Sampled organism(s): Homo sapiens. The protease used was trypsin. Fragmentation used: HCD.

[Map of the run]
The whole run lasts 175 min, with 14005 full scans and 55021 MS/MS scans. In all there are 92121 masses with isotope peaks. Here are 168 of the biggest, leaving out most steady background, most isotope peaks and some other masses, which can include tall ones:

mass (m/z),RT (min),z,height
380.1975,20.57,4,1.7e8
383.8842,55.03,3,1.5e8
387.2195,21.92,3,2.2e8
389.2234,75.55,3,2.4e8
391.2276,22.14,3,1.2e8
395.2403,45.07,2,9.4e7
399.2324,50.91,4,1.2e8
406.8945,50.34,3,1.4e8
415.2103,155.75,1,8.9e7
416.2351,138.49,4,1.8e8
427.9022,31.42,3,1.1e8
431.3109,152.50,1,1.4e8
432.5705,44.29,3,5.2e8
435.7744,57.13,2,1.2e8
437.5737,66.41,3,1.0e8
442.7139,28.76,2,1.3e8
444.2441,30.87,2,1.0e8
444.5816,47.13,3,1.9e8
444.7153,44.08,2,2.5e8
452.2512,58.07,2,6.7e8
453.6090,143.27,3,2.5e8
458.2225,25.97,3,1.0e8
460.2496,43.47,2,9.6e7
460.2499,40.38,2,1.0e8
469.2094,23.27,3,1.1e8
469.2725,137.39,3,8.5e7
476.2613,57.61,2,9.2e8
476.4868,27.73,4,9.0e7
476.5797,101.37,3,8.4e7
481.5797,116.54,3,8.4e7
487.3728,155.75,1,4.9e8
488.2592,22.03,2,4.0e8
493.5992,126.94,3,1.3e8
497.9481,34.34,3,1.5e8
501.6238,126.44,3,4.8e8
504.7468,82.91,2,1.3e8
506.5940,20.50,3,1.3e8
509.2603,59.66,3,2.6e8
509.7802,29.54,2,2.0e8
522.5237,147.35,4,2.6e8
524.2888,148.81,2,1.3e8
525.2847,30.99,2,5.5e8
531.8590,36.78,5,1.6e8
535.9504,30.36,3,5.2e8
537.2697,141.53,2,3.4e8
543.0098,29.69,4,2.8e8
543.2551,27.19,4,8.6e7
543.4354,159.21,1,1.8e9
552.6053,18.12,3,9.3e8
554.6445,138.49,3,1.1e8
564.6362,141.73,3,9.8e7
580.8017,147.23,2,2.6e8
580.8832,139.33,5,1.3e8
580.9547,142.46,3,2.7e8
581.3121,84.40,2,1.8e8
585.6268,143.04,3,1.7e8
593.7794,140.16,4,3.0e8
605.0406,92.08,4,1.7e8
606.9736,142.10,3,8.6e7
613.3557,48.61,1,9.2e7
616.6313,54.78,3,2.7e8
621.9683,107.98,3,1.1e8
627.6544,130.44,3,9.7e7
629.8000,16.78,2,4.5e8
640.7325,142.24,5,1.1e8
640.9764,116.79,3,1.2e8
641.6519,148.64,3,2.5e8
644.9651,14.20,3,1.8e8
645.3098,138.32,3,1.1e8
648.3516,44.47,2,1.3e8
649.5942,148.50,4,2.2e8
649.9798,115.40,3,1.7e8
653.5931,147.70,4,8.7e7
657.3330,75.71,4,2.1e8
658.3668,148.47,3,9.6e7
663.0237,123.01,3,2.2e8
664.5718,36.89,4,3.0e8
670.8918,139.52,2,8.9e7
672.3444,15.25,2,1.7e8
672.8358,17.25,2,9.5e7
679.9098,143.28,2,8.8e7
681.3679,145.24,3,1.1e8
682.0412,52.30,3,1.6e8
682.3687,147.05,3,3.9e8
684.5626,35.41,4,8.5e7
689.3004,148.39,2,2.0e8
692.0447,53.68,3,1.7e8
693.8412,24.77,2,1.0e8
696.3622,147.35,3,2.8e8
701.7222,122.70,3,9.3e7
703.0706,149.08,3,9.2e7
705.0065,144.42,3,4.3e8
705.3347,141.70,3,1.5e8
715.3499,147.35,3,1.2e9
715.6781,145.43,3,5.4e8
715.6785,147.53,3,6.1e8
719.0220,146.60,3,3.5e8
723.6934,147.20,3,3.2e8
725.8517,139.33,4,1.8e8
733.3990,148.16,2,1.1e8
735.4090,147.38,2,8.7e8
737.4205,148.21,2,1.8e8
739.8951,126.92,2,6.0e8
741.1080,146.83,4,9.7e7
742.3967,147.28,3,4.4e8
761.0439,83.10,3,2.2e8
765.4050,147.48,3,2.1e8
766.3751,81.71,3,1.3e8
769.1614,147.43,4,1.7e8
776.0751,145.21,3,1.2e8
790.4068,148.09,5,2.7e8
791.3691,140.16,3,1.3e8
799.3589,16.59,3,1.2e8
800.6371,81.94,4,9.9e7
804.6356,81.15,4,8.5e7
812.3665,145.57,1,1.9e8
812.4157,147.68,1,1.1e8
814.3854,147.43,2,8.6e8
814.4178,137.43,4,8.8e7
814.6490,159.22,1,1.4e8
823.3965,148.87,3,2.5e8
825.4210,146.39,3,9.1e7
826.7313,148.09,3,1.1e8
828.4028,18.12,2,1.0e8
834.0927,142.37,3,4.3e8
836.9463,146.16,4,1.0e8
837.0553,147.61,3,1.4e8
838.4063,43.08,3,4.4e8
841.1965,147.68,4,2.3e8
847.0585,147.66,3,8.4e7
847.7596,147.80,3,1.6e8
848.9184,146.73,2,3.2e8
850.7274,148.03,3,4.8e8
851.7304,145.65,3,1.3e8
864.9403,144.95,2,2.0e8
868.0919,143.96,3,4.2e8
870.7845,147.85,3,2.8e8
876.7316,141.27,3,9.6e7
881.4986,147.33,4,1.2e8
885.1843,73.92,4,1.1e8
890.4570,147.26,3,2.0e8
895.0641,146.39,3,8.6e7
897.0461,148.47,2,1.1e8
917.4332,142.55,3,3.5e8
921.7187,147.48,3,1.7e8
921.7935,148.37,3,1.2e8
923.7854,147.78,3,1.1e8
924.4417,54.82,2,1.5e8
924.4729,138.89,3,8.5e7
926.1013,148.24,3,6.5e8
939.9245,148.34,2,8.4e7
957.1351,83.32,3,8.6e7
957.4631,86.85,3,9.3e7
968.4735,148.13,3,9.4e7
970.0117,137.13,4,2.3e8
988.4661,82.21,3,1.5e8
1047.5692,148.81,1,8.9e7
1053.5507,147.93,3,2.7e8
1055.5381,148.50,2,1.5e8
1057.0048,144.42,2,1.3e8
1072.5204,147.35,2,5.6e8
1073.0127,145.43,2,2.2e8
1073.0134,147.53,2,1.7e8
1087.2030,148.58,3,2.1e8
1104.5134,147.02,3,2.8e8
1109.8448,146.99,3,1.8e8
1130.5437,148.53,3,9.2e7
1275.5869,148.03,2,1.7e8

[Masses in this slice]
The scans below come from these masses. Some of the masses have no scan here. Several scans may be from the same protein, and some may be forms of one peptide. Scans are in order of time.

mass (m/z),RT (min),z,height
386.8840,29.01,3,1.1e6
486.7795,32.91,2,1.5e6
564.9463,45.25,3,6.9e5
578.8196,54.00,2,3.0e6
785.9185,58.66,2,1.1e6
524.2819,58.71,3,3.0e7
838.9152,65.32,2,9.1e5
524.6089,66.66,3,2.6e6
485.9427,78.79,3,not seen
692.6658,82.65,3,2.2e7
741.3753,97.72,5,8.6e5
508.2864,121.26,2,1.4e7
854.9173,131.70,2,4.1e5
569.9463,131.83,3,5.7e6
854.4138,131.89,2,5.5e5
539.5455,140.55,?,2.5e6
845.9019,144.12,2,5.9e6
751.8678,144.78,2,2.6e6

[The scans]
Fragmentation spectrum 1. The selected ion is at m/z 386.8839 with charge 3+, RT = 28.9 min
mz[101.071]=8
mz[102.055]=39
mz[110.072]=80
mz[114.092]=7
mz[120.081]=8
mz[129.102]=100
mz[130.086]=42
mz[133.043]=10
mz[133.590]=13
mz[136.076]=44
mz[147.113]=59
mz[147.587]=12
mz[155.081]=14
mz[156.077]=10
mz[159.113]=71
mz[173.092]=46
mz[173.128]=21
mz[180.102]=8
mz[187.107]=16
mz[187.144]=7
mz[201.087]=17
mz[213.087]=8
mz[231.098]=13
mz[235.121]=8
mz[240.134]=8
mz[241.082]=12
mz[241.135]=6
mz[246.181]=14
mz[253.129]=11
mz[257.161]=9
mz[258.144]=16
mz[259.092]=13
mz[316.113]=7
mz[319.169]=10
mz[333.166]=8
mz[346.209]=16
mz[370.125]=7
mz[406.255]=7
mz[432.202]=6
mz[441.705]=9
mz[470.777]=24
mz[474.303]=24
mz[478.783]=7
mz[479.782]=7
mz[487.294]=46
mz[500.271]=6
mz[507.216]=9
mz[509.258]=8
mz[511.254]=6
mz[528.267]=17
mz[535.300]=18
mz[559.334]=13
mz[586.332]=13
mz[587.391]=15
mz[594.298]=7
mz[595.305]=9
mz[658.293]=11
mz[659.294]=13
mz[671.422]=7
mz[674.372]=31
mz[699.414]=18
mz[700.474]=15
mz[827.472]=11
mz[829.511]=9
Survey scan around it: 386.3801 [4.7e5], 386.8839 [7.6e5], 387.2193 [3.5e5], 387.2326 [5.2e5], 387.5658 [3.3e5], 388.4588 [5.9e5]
Assignments: 101.071 Imm-Q | 102.055 Imm-E | 129.102 y1-H2O+ | 130.086 y1-NH3+ | 147.113 y1+ | 173.092 a2+ | 201.087 b2+ | 257.161 y2-H2O+ | 258.144 y2-NH3+ | 346.209 y3+ | 406.255 y7-H2O++ | 470.777 y8-H2O++ | 474.303 y4+ | 479.782 y8++ | 535.300 y9-H2O++ | 587.391 y5+ | 700.474 y6+ | 829.511 y7+
What it could be: {"AEEELIKAQK": "confident, 99%"}

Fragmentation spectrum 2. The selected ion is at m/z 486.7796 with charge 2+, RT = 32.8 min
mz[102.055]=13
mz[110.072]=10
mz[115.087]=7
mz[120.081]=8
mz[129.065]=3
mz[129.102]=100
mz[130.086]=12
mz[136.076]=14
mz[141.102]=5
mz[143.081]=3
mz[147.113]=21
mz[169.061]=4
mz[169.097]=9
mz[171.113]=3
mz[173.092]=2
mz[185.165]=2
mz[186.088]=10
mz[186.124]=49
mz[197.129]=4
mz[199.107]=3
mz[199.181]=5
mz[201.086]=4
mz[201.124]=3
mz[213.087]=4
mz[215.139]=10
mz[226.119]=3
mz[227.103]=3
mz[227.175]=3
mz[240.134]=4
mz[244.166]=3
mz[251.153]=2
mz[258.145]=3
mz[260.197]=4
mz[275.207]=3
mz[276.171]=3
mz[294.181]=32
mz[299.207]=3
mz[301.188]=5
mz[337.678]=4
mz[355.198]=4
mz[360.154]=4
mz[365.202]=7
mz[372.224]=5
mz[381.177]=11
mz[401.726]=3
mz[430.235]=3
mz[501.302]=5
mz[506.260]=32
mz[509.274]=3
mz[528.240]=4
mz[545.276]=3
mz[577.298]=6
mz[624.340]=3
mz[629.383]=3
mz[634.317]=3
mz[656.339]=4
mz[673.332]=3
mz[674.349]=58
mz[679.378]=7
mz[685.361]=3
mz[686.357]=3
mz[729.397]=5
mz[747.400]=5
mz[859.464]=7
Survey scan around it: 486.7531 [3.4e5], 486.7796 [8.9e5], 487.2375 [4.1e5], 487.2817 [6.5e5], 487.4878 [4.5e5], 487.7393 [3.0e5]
Assignments: 120.081 Imm-F | 129.102 y1-H2O+ | 130.086 y1-NH3+ | 147.113 y1+ | 171.113 b2+ | 276.171 y2-H2O+ | 294.181 y2+ | 299.207 b3+ | 337.678 y6++ | 360.154 internal PDF | 381.177 internal PAPD | 401.726 y7++ | 430.235 y8++ | 506.260 y4+ | 577.298 y5+ | 656.339 y6-H2O+ | 674.349 y6+ | 679.378 b7+ | 859.464 y8+
What it could be: {"IGKPAPDFK": "confident, 99%"}

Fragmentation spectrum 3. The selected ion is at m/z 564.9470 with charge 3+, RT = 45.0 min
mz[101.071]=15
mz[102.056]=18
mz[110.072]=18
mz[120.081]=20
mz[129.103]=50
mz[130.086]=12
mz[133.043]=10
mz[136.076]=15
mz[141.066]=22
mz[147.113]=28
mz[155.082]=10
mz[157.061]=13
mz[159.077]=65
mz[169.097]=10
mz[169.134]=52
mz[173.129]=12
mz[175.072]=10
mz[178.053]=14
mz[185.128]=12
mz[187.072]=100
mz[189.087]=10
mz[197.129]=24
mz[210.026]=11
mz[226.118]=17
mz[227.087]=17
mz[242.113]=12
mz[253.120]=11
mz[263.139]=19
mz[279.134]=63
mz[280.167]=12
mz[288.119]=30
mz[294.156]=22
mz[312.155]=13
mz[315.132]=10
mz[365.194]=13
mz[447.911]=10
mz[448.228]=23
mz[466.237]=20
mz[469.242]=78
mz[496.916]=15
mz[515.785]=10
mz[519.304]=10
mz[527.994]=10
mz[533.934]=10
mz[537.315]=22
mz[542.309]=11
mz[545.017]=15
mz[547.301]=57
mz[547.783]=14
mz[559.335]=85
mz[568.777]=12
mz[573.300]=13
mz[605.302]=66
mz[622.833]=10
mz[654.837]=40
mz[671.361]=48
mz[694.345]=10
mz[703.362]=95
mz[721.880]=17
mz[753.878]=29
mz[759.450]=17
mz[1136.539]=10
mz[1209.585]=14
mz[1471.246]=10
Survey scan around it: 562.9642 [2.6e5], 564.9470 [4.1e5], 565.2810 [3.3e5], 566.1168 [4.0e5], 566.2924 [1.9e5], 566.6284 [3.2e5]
Assignments: 101.071 Imm-Q | 102.056 Imm-E | 129.103 y1-H2O+ | 130.086 y1-NH3+ | 147.113 y1+ | 159.077 a2+ | 169.134 internal PV-CO | 187.072 b2+ | 189.087 internal ST | 197.129 internal PV | 280.167 y5++ | 288.119 b3+ | 312.155 internal PVN[Deamidated] | 466.237 b5-H2O+ | 469.242 y13+++ | 515.785 y10-CH4SO++ | 542.309 y5-NH3+ | 547.783 y10++ | 559.335 y5+ | 573.300 y11-CH4SO++ | 605.302 y11++ | 622.833 y12-CH4SO++ | 654.837 y12++ | 671.361 y13-CH4SO++ | 694.345 y13-H2O++ | 703.362 y13++ | 721.880 y14-CH4SO++ | 753.878 y14++ | 759.450 y7+ | 1209.585 y11+
What it could be: {"GETPVN[Deamidated]STM[Oxidation]SIGQARK": "confident, 99%"}

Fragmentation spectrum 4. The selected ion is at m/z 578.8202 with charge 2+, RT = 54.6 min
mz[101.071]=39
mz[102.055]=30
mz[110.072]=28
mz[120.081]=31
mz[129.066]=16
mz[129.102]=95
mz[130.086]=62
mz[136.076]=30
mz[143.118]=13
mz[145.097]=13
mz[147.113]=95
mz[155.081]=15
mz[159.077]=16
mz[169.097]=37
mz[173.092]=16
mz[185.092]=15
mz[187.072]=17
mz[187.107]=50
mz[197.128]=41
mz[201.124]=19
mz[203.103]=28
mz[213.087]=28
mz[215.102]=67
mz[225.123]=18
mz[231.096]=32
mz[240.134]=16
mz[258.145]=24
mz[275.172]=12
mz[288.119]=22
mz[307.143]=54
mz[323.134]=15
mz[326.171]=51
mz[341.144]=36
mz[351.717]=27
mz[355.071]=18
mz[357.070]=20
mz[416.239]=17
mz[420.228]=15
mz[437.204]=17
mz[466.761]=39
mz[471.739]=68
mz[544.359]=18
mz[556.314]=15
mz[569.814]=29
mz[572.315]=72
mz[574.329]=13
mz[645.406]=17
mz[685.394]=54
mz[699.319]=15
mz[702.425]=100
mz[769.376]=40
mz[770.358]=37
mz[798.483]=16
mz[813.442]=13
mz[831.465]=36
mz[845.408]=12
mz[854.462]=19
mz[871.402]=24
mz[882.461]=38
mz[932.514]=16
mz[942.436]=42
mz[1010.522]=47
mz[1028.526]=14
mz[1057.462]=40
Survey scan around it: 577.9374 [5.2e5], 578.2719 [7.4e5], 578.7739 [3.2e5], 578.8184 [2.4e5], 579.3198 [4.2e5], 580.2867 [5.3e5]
Assignments: 101.071 Imm-Q | 102.055 Imm-E | 129.102 y1-H2O+ | 130.086 y1-NH3+ | 147.113 y1+ | 197.128 a2+ | 225.123 b2+ | 258.145 y2-NH3+ | 275.172 y2+ | 288.119 internal TEG | 326.171 b3+ | 351.717 y6++ | 416.239 y7++ | 437.204 b4-H2O+ | 466.761 y8++ | 544.359 y4+ | 569.814 prec-H2O++ | 645.406 y5+ | 685.394 y6-NH3+ | 702.425 y6+ | 769.376 b7+ | 831.465 y7+ | 882.461 b8+ | 932.514 y8+ | 1010.522 b9+
What it could be: {"[Gln->pyro-Glu]-QLTEGTRLQK": "confident, 99%"}

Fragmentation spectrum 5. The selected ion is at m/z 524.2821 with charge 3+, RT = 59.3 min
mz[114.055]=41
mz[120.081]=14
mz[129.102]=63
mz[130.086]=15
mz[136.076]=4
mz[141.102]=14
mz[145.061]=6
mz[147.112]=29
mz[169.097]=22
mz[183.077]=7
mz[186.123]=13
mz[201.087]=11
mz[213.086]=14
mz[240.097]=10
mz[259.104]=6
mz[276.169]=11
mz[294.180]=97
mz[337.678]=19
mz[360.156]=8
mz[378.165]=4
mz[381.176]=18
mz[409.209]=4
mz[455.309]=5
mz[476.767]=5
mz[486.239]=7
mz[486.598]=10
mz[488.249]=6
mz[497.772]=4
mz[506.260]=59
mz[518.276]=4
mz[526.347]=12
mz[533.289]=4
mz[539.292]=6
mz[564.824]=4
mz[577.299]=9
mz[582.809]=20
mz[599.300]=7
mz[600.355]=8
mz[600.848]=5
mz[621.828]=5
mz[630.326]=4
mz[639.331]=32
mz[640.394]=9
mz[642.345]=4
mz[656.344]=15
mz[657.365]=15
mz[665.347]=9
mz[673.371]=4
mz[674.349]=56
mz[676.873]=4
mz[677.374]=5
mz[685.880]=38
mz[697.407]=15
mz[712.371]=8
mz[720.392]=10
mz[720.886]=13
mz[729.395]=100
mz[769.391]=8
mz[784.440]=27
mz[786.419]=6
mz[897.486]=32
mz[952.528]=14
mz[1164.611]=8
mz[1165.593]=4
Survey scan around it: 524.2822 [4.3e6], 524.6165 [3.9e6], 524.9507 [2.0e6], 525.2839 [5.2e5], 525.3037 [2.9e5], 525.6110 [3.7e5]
Against scan 2, the neutral mass is about 598.28 Da heavier. The peaks in common include that scan's y1+, y2+, y4+, y5+, y6+ and y6++. Moved by the same mass: that scan's b2+ to 769.391 (b8+ here), b3+ to 897.486 (b9+ here).
Assignments: 114.055 b1+ | 120.081 Imm-F | 129.102 y1-H2O+ | 130.086 y1-NH3+ | 141.102 internal PA-CO | 145.061 internal SG | 147.112 y1+ | 169.097 internal PA | 183.077 b2-H2O+ | 186.123 internal GK | 201.087 b2+ | 213.086 internal PD | 240.097 b3-H2O+ | 259.104 internal SGN | 276.169 y2-H2O+ | 294.180 y2+ | 337.678 y6++ | 360.156 internal PDF | 381.176 internal PAPD | 409.209 y3+ | 455.309 internal RIGK | 486.598 y14+++ | 488.249 y4-H2O+ | 497.772 b10++ | 506.260 y4+ | 518.276 prec-H2O+++ | 533.289 b11++ | 564.824 y10++ | 577.299 y5+ | 600.355 y11++ | 630.326 b13-H2O++ | 639.331 b13++ | 656.344 y6-H2O+ | 657.365 y12++ | 674.349 y6+ | 676.873 y13-H2O++ | 677.374 y13-NH3++ | 685.880 y13++ | 712.371 b7+ | 720.392 y14-H2O++ | 720.886 y14-NH3++ | 729.395 y14++ | 769.391 b8+ | 784.440 y7-H2O+ | 897.486 b9+
What it could be: {"[Acetyl]-ASGNARIGKPAPDFK": "confident, 99%"}

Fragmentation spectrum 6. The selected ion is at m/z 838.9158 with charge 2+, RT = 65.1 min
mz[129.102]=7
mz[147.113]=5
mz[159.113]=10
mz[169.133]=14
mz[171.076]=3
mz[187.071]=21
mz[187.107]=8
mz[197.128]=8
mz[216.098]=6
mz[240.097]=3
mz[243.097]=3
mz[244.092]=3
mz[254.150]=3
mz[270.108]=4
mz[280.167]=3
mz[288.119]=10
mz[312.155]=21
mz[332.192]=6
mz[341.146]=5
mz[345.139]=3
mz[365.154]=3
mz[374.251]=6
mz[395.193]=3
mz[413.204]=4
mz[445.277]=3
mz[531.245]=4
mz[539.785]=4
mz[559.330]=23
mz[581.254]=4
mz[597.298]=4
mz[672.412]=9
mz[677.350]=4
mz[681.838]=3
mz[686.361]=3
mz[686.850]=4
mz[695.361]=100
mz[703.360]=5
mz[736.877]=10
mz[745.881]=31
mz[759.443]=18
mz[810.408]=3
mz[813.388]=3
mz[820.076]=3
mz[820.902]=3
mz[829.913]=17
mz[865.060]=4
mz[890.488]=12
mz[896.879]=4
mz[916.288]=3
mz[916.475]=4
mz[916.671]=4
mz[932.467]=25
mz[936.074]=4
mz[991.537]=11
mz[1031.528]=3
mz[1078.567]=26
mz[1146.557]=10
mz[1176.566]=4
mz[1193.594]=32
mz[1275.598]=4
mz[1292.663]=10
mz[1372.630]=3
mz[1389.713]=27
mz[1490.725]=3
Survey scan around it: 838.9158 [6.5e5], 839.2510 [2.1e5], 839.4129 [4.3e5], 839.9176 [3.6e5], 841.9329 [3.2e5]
Relative to scan 3, this peptide measures about 16.00 Da lighter. Recurring here: scan 3's b2+, b3+, y1+, y5+ and y7+. Shifted by that mass, divided by the ion's charge: that scan's y10++ to 539.785, y11+ to 1193.594, y11++ to 597.298, y13++ to 695.361, y14++ to 745.881.
Assignments: 129.102 y1-H2O+ | 147.113 y1+ | 169.133 internal PV-CO | 187.071 b2+ | 197.128 internal PV | 270.108 b3-H2O+ | 288.119 b3+ | 312.155 internal PVN[Deamidated] | 374.251 y3+ | 413.204 internal TPVN[Deamidated] | 539.785 y10++ | 559.330 y5+ | 581.254 b6-H2O+ | 597.298 y11++ | 672.412 y6+ | 686.361 y13-H2O++ | 686.850 y13-NH3++ | 695.361 y13++ | 736.877 y14-H2O++ | 745.881 y14++ | 759.443 y7+ | 810.408 y15++ | 829.913 prec-H2O++ | 890.488 y8+ | 991.537 y9+ | 1078.567 y10+ | 1176.566 y11-NH3+ | 1193.594 y11+ | 1292.663 y12+ | 1389.713 y13+
What it could be: {"GETPVN[Deamidated]STMSIGQARK": "confident, 99%"}

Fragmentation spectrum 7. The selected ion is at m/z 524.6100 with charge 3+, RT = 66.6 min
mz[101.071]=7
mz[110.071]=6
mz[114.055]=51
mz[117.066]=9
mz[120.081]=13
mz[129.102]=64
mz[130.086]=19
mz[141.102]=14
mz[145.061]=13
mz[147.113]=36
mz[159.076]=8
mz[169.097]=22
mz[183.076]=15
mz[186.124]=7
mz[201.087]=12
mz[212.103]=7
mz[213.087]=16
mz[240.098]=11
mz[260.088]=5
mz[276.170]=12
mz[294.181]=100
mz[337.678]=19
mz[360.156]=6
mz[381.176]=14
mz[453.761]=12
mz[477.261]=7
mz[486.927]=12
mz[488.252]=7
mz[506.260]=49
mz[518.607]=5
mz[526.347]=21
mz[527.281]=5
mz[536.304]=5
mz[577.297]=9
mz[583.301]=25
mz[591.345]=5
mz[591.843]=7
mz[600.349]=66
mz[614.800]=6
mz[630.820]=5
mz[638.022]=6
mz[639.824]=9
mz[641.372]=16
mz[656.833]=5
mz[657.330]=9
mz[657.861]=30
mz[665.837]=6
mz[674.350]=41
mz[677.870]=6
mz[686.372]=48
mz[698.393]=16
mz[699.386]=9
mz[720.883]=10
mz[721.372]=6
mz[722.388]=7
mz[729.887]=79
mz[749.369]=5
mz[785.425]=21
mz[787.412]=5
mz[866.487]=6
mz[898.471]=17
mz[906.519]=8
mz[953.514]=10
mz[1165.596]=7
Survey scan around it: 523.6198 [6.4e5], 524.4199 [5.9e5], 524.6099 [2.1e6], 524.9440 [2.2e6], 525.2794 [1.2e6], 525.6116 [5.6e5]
Assignments: 117.066 internal SG-CO | 120.081 Imm-F | 129.102 y1-H2O+ | 130.086 y1-NH3+ | 141.102 internal PA-CO | 145.061 internal SG | 147.113 y1+ | 169.097 internal PA | 186.124 internal GK | 213.087 internal PD | 276.170 y2-H2O+ | 294.181 y2+ | 337.678 y6++ | 360.156 internal PDF | 381.176 internal PAPD | 488.252 y4-H2O+ | 506.260 y4+ | 518.607 prec-H2O+++ | 577.297 y5+ | 591.345 y11-H2O++ | 591.843 y11-H2O++ 13C | 600.349 y11++ | 630.820 b13-H2O++ | 639.824 b13++ | 674.350 y6+ | 720.883 y14-NH3++ | 785.425 y7-NH3+
What it could be: {"[Carbamyl]-ASGNARIGKPAPDFK": "doubtful, 30%", "another sequence or form": "leaning, 70%"}

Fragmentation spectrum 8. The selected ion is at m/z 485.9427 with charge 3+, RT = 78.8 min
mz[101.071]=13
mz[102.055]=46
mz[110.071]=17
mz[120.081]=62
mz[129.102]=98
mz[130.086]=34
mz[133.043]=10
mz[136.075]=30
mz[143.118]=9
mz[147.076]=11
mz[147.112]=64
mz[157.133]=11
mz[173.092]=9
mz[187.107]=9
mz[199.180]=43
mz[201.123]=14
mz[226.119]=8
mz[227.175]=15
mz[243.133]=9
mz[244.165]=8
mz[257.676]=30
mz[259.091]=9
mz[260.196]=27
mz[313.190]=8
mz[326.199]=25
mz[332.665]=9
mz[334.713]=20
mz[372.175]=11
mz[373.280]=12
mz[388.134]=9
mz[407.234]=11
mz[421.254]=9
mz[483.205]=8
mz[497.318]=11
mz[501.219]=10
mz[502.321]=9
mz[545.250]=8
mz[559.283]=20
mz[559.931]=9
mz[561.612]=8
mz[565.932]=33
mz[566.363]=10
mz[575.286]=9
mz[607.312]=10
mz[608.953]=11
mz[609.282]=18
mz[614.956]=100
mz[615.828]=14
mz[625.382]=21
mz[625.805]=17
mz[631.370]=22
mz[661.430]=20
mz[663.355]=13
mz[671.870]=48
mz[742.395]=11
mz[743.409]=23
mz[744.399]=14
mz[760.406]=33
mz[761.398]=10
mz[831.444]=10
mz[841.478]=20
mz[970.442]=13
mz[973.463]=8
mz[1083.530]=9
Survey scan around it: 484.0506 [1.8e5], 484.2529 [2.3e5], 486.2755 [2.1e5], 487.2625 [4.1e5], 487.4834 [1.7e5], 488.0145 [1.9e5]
Assignments: 101.071 Imm-Q | 102.055 Imm-E | 129.102 y1-H2O+ | 130.086 y1-NH3+ | 147.112 y1+ | 199.180 a2+ | 227.175 b2+ | 260.196 y2+ | 313.190 b5++ | 372.175 internal EEL | 373.280 y3+ | 388.134 internal EEE | 497.318 b4+ | 501.219 internal EEEL | 502.321 y4+ | 625.382 b5+ | 631.370 y5+ | 663.355 y11-NH3++ | 671.870 y11++ | 742.395 y6-H2O+ | 760.406 y6+ | 831.444 y7+
What it could be: {"LLRNQAEEELIK": "confident, 99%"}

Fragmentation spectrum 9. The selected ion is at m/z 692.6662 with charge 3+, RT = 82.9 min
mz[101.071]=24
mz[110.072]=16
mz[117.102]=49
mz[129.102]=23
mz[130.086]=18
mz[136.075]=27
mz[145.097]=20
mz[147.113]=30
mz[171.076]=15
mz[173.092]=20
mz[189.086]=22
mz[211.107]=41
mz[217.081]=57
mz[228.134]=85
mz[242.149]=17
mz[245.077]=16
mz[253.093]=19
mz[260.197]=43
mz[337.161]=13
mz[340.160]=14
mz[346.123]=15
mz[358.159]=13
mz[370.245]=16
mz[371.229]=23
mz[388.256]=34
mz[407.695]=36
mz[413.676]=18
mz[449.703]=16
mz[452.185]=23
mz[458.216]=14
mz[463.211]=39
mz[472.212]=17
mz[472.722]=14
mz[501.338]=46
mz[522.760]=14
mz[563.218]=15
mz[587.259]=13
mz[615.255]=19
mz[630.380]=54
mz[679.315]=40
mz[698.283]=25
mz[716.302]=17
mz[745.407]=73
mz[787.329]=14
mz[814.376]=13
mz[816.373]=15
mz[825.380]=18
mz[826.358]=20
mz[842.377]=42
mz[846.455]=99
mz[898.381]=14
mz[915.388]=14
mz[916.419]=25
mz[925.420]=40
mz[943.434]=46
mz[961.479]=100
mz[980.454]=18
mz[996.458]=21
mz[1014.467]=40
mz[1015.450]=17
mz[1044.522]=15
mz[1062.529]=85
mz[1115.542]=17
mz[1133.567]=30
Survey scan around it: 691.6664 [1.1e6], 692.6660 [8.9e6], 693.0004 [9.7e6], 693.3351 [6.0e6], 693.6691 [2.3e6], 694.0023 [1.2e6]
Assignments: 101.071 Imm-Q | 110.072 Imm-H | 129.102 y1-H2O+ | 130.086 y1-NH3+ | 136.075 Imm-Y | 145.097 internal TA-CO | 147.113 y1+ | 173.092 internal TA | 189.086 internal TD-CO | 211.107 b2-NH3+ | 217.081 internal TD | 228.134 b2+ | 242.149 internal LQ | 245.077 internal DE | 253.093 internal HD | 260.197 y2+ | 337.161 internal AQH | 340.160 b6++ | 346.123 internal TDE | 358.159 internal DEL | 370.245 y3-H2O+ | 371.229 y3-NH3+ | 388.256 y3+ | 452.185 internal AQHD | 463.211 b8-H2O++ | 472.212 b8++ | 501.338 y4+ | 522.760 y9-H2O++ | 630.380 y5+ | 679.315 b6+ | 745.407 y6+ | 816.373 y14-H2O++ | 825.380 y14++ | 842.377 b7+ | 846.455 y7+ | 916.419 y16-NH3++ | 925.420 b8-H2O+ | 943.434 b8+ | 961.479 y8+ | 980.454 y17-NH3++ | 996.458 b9-H2O+ | 1014.467 b9+ | 1044.522 y9-H2O+ | 1062.529 y9+ | 1133.567 y10+
What it could be: {"VQAQHDYTATDTDELQLK": "confident, 99%"}

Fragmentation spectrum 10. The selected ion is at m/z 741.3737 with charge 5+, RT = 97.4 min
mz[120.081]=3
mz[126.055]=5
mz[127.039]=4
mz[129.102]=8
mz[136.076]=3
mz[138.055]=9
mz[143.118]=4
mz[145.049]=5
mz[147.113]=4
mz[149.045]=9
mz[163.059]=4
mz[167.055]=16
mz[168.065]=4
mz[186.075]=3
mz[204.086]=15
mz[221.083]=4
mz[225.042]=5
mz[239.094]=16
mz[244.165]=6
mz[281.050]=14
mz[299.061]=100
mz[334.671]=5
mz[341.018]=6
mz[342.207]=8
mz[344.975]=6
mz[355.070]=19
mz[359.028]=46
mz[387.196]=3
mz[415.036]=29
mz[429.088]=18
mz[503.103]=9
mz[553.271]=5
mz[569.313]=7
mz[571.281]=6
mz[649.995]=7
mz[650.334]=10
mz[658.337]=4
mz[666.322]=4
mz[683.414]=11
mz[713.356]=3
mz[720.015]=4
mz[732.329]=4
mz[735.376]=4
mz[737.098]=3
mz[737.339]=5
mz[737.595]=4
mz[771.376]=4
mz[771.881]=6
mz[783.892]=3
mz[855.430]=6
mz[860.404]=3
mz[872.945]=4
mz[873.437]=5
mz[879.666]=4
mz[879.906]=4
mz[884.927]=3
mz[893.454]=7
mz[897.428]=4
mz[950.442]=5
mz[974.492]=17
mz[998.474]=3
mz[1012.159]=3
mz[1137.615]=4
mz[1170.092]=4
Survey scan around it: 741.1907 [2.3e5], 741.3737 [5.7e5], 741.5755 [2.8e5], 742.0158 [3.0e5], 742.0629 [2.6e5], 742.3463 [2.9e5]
Assignments: 129.102 y1-H2O+ | 147.113 y1+ | 244.165 y2+ | 334.671 b7++ | 342.207 y7++ | 387.196 b4+ | 553.271 b6-H2O+ | 569.313 y13++ | 571.281 b6+ | 650.334 b7-H2O+ | 683.414 y7+ | 872.945 y18++ | 1137.615 y13+ | 1170.092 y23++
What it could be: {"GNKSPSPPDGSPAATPEIRVN[Deamidated]HEPEPAGGATPGATLPK": "tentative, 40%", "GNKSPSPPDGSPAATPEIRVNHEPEPAGGATPGATLPK picked at isotope +1": "doubtful, 20%", "another sequence or form": "tentative, 40%"}
The extra dalton could be deamidation or an isotope peak.

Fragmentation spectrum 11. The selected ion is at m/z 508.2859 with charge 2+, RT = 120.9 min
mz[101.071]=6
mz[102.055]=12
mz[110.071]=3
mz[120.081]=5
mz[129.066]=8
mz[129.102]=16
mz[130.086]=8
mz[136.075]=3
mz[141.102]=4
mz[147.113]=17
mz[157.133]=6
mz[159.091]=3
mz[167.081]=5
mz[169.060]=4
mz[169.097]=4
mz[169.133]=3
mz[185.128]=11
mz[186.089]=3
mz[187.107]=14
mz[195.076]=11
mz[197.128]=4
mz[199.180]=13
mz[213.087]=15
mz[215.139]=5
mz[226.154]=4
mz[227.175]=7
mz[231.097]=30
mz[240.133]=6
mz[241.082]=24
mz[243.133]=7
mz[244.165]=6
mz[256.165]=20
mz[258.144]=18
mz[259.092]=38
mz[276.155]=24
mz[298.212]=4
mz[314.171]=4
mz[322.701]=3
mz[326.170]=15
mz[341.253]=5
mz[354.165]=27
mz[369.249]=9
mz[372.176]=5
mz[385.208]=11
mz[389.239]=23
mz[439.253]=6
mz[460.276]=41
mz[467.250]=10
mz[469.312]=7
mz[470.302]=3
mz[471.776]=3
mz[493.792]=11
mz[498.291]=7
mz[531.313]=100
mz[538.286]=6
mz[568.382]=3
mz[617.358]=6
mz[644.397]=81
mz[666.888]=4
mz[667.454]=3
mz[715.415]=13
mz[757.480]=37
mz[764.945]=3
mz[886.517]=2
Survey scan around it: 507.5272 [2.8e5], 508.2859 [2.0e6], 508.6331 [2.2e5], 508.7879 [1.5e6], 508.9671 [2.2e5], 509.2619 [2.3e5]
Assignments: 102.055 a1+ | 129.102 y1-H2O+ | 130.086 y1-NH3+ | 147.113 y1+ | 199.180 internal LL-CO | 215.139 internal EL-CO | 227.175 internal LL | 231.097 a2+ | 241.082 b2-H2O+ | 243.133 internal EL | 259.092 b2+ | 322.701 y6++ | 341.253 y3-H2O+ | 354.165 b3-H2O+ | 372.176 b3+ | 385.208 internal LGDV | 467.250 b4-H2O+ | 531.313 y5+ | 644.397 y6+ | 757.480 y7+ | 886.517 y8+
What it could be: {"EELLGDVLK": "confident, 99%"}

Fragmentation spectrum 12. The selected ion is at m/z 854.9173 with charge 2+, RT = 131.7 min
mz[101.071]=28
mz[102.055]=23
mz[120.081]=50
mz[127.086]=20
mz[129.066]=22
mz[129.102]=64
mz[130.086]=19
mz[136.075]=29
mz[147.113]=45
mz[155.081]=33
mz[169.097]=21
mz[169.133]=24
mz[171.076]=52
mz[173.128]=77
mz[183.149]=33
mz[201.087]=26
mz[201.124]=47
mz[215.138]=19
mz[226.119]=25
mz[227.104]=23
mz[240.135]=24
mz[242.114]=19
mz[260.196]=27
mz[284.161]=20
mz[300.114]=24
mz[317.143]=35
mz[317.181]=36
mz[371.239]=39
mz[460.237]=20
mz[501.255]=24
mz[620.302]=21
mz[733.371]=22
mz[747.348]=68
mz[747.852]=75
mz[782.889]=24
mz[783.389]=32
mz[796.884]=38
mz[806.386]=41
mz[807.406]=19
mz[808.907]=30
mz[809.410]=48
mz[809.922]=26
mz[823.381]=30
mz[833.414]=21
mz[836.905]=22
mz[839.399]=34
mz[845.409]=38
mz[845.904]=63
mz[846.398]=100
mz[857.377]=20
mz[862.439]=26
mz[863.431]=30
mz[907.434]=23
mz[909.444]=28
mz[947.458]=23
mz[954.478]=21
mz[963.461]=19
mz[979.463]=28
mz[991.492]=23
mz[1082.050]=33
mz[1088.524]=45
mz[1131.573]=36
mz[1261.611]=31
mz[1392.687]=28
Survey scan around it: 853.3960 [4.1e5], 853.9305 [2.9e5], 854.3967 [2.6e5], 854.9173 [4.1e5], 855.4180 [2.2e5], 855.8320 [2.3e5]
Assignments: 102.055 Imm-E | 120.081 Imm-F | 215.138 y2+ | 300.114 b2-NH3+ | 317.143 b2+ | 371.239 y3+ | 620.302 b5+ | 747.348 b12++ | 747.852 b12++ 13C | 796.884 b13++ | 845.409 prec-H2O++ | 845.904 prec-NH3++ | 846.398 b7+ | 862.439 y7+ | 991.492 y8+ | 1088.524 y9+
What it could be: {"C[Carbamidomethyl]RGVFPENFTERVP picked at isotope +1": "confident, 99%"}

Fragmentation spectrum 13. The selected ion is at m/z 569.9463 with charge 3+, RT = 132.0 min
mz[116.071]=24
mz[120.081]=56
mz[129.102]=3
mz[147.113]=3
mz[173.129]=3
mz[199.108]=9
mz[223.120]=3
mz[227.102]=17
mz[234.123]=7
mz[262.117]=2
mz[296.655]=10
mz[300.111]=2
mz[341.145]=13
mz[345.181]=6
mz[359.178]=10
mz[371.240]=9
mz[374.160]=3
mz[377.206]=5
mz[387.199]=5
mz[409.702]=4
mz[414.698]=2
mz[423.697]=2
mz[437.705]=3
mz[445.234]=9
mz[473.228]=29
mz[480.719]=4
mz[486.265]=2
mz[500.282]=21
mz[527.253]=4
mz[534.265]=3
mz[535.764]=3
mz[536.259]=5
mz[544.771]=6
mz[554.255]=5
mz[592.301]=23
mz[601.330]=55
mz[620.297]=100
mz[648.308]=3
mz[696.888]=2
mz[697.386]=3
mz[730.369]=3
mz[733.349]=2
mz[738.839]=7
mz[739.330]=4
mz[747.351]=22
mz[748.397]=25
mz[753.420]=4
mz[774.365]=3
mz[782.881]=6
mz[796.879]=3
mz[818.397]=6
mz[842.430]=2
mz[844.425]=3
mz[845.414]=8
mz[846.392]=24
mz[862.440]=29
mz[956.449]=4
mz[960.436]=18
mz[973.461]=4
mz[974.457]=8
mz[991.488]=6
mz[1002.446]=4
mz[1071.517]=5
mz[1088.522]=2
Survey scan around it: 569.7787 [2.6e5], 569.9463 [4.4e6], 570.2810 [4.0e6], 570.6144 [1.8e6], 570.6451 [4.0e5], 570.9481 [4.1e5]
Assignments: 116.071 y1+ | 120.081 Imm-F | 199.108 internal PE-CO | 227.102 internal PE | 234.123 internal NF-CO | 262.117 internal NF | 300.111 b2-NH3+ | 341.145 internal PEN | 359.178 b6++ | 371.240 y3+ | 374.160 b3+ | 387.199 internal TER | 414.698 b7-H2O++ | 423.697 b7++ | 445.234 a4+ | 473.228 b4+ | 480.719 b8++ | 486.265 internal TERV | 500.282 y4+ | 534.265 internal FTER | 535.764 y9-H2O++ | 536.259 y9-NH3++ | 544.771 y9++ | 554.255 b9++ | 592.301 a5+ | 601.330 y5+ | 620.297 b5+ | 738.839 b12-NH3++ | 747.351 b12++ | 748.397 y6+ | 796.879 b13++ | 818.397 a7+ | 844.425 y7-H2O+ | 845.414 y7-NH3+ | 846.392 b7+ | 862.440 y7+ | 960.436 b8+ | 974.457 y8-NH3+ | 991.488 y8+ | 1071.517 y9-NH3+
What it could be: {"C[Carbamidomethyl]RGVFPENFTERVP": "confident, 99%"}

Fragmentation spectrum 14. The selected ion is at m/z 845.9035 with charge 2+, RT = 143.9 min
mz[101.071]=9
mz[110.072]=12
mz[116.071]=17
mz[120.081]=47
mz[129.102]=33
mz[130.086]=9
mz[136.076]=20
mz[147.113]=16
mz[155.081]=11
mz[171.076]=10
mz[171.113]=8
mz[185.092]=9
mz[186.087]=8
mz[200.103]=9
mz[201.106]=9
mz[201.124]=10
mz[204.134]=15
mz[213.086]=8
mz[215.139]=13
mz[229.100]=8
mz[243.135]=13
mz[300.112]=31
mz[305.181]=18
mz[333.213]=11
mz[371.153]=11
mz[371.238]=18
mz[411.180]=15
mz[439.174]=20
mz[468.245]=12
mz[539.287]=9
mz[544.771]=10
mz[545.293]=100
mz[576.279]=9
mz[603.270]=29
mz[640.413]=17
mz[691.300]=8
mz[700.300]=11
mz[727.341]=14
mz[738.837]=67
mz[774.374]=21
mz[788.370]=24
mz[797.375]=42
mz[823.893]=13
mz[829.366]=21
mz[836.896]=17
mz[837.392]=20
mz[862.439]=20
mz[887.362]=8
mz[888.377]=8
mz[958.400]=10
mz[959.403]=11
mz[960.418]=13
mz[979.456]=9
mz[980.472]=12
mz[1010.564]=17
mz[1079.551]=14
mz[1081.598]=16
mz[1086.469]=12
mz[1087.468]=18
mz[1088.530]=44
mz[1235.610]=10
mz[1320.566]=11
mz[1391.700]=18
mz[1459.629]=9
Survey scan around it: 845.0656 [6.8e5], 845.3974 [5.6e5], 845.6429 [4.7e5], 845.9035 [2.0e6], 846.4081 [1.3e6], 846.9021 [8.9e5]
Against scan 13, this peptide measures about 17.02 Da lighter. Shared peaks include scan 13's y1+, y3+, y7+ and y9++. Shifted by that mass, divided by the ion's charge: that scan's b5+ to 603.270, b7+ to 829.366, b12++ to 738.837, b13++ to 788.370.
Assignments: 116.071 y1+ | 120.081 Imm-F | 215.139 y2+ | 300.112 b2+ | 371.238 y3+ | 439.174 b4-NH3+ | 544.771 y9++ | 603.270 b5+ | 738.837 b12++ | 788.370 b13++ | 829.366 b7+ | 836.896 prec-H2O++ | 837.392 prec-NH3++ | 862.439 y7+ | 1088.530 y9+ | 1235.610 y10+ | 1320.566 b11+ | 1391.700 y12+ | 1459.629 b12-NH3+
What it could be: {"C[Pyro-carbamidomethyl]RGVFPENFTERVP": "leaning, 75%", "another sequence or form": "doubtful, 25%"}

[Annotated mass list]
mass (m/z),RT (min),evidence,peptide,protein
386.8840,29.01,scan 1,AEEELIKAQK,BIN1
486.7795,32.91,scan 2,IGKPAPDFK,PRDX2
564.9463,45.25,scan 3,GETPVN[Deamidated]STM[Oxidation]SIGQARK,GNG3
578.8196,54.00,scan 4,[Gln->pyro-Glu]-QLTEGTRLQK,BIN1
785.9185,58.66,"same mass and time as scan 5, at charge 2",[Acetyl]-ASGNARIGKPAPDFK,PRDX2
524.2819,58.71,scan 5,[Acetyl]-ASGNARIGKPAPDFK,PRDX2
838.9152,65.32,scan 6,GETPVN[Deamidated]STMSIGQARK,GNG3
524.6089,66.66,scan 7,[Carbamyl]-ASGNARIGKPAPDFK (only a guess),"PRDX2, if the peptide is right"
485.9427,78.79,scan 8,LLRNQAEEELIK,BIN1
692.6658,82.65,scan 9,VQAQHDYTATDTDELQLK,BIN1
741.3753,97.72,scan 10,GNKSPSPPDGSPAATPEIRVN[Deamidated]HEPEPAGGATPGATLPK (only a guess),"BIN1, if the peptide is right"
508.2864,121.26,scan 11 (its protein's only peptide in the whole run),EELLGDVLK,EIF3B (rests on one peptide)
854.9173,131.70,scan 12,C[Carbamidomethyl]RGVFPENFTERVP picked at isotope +1,BIN1
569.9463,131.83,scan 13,C[Carbamidomethyl]RGVFPENFTERVP,BIN1
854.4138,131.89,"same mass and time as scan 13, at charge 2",C[Carbamidomethyl]RGVFPENFTERVP,BIN1
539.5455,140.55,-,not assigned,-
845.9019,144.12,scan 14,C[Pyro-carbamidomethyl]RGVFPENFTERVP (uncertain),"BIN1, if the peptide is right"
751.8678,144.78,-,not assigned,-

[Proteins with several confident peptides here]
- Scans 1, 4, 8, 9, 12 and 13: 5 peptides of Myc box-dependent-interacting protein 1 (BIN1, O00499). These scans cover residues 54-63, 200-214, 525-542 and 580-593 of its 593 residues. Scans 10 and 14 may belong here too.
- Scans 2 and 5: 2 peptides of Peroxiredoxin-2 (PRDX2, P32119). These scans cover residues 2-16 of its 198 residues. Scan 7 may belong here too.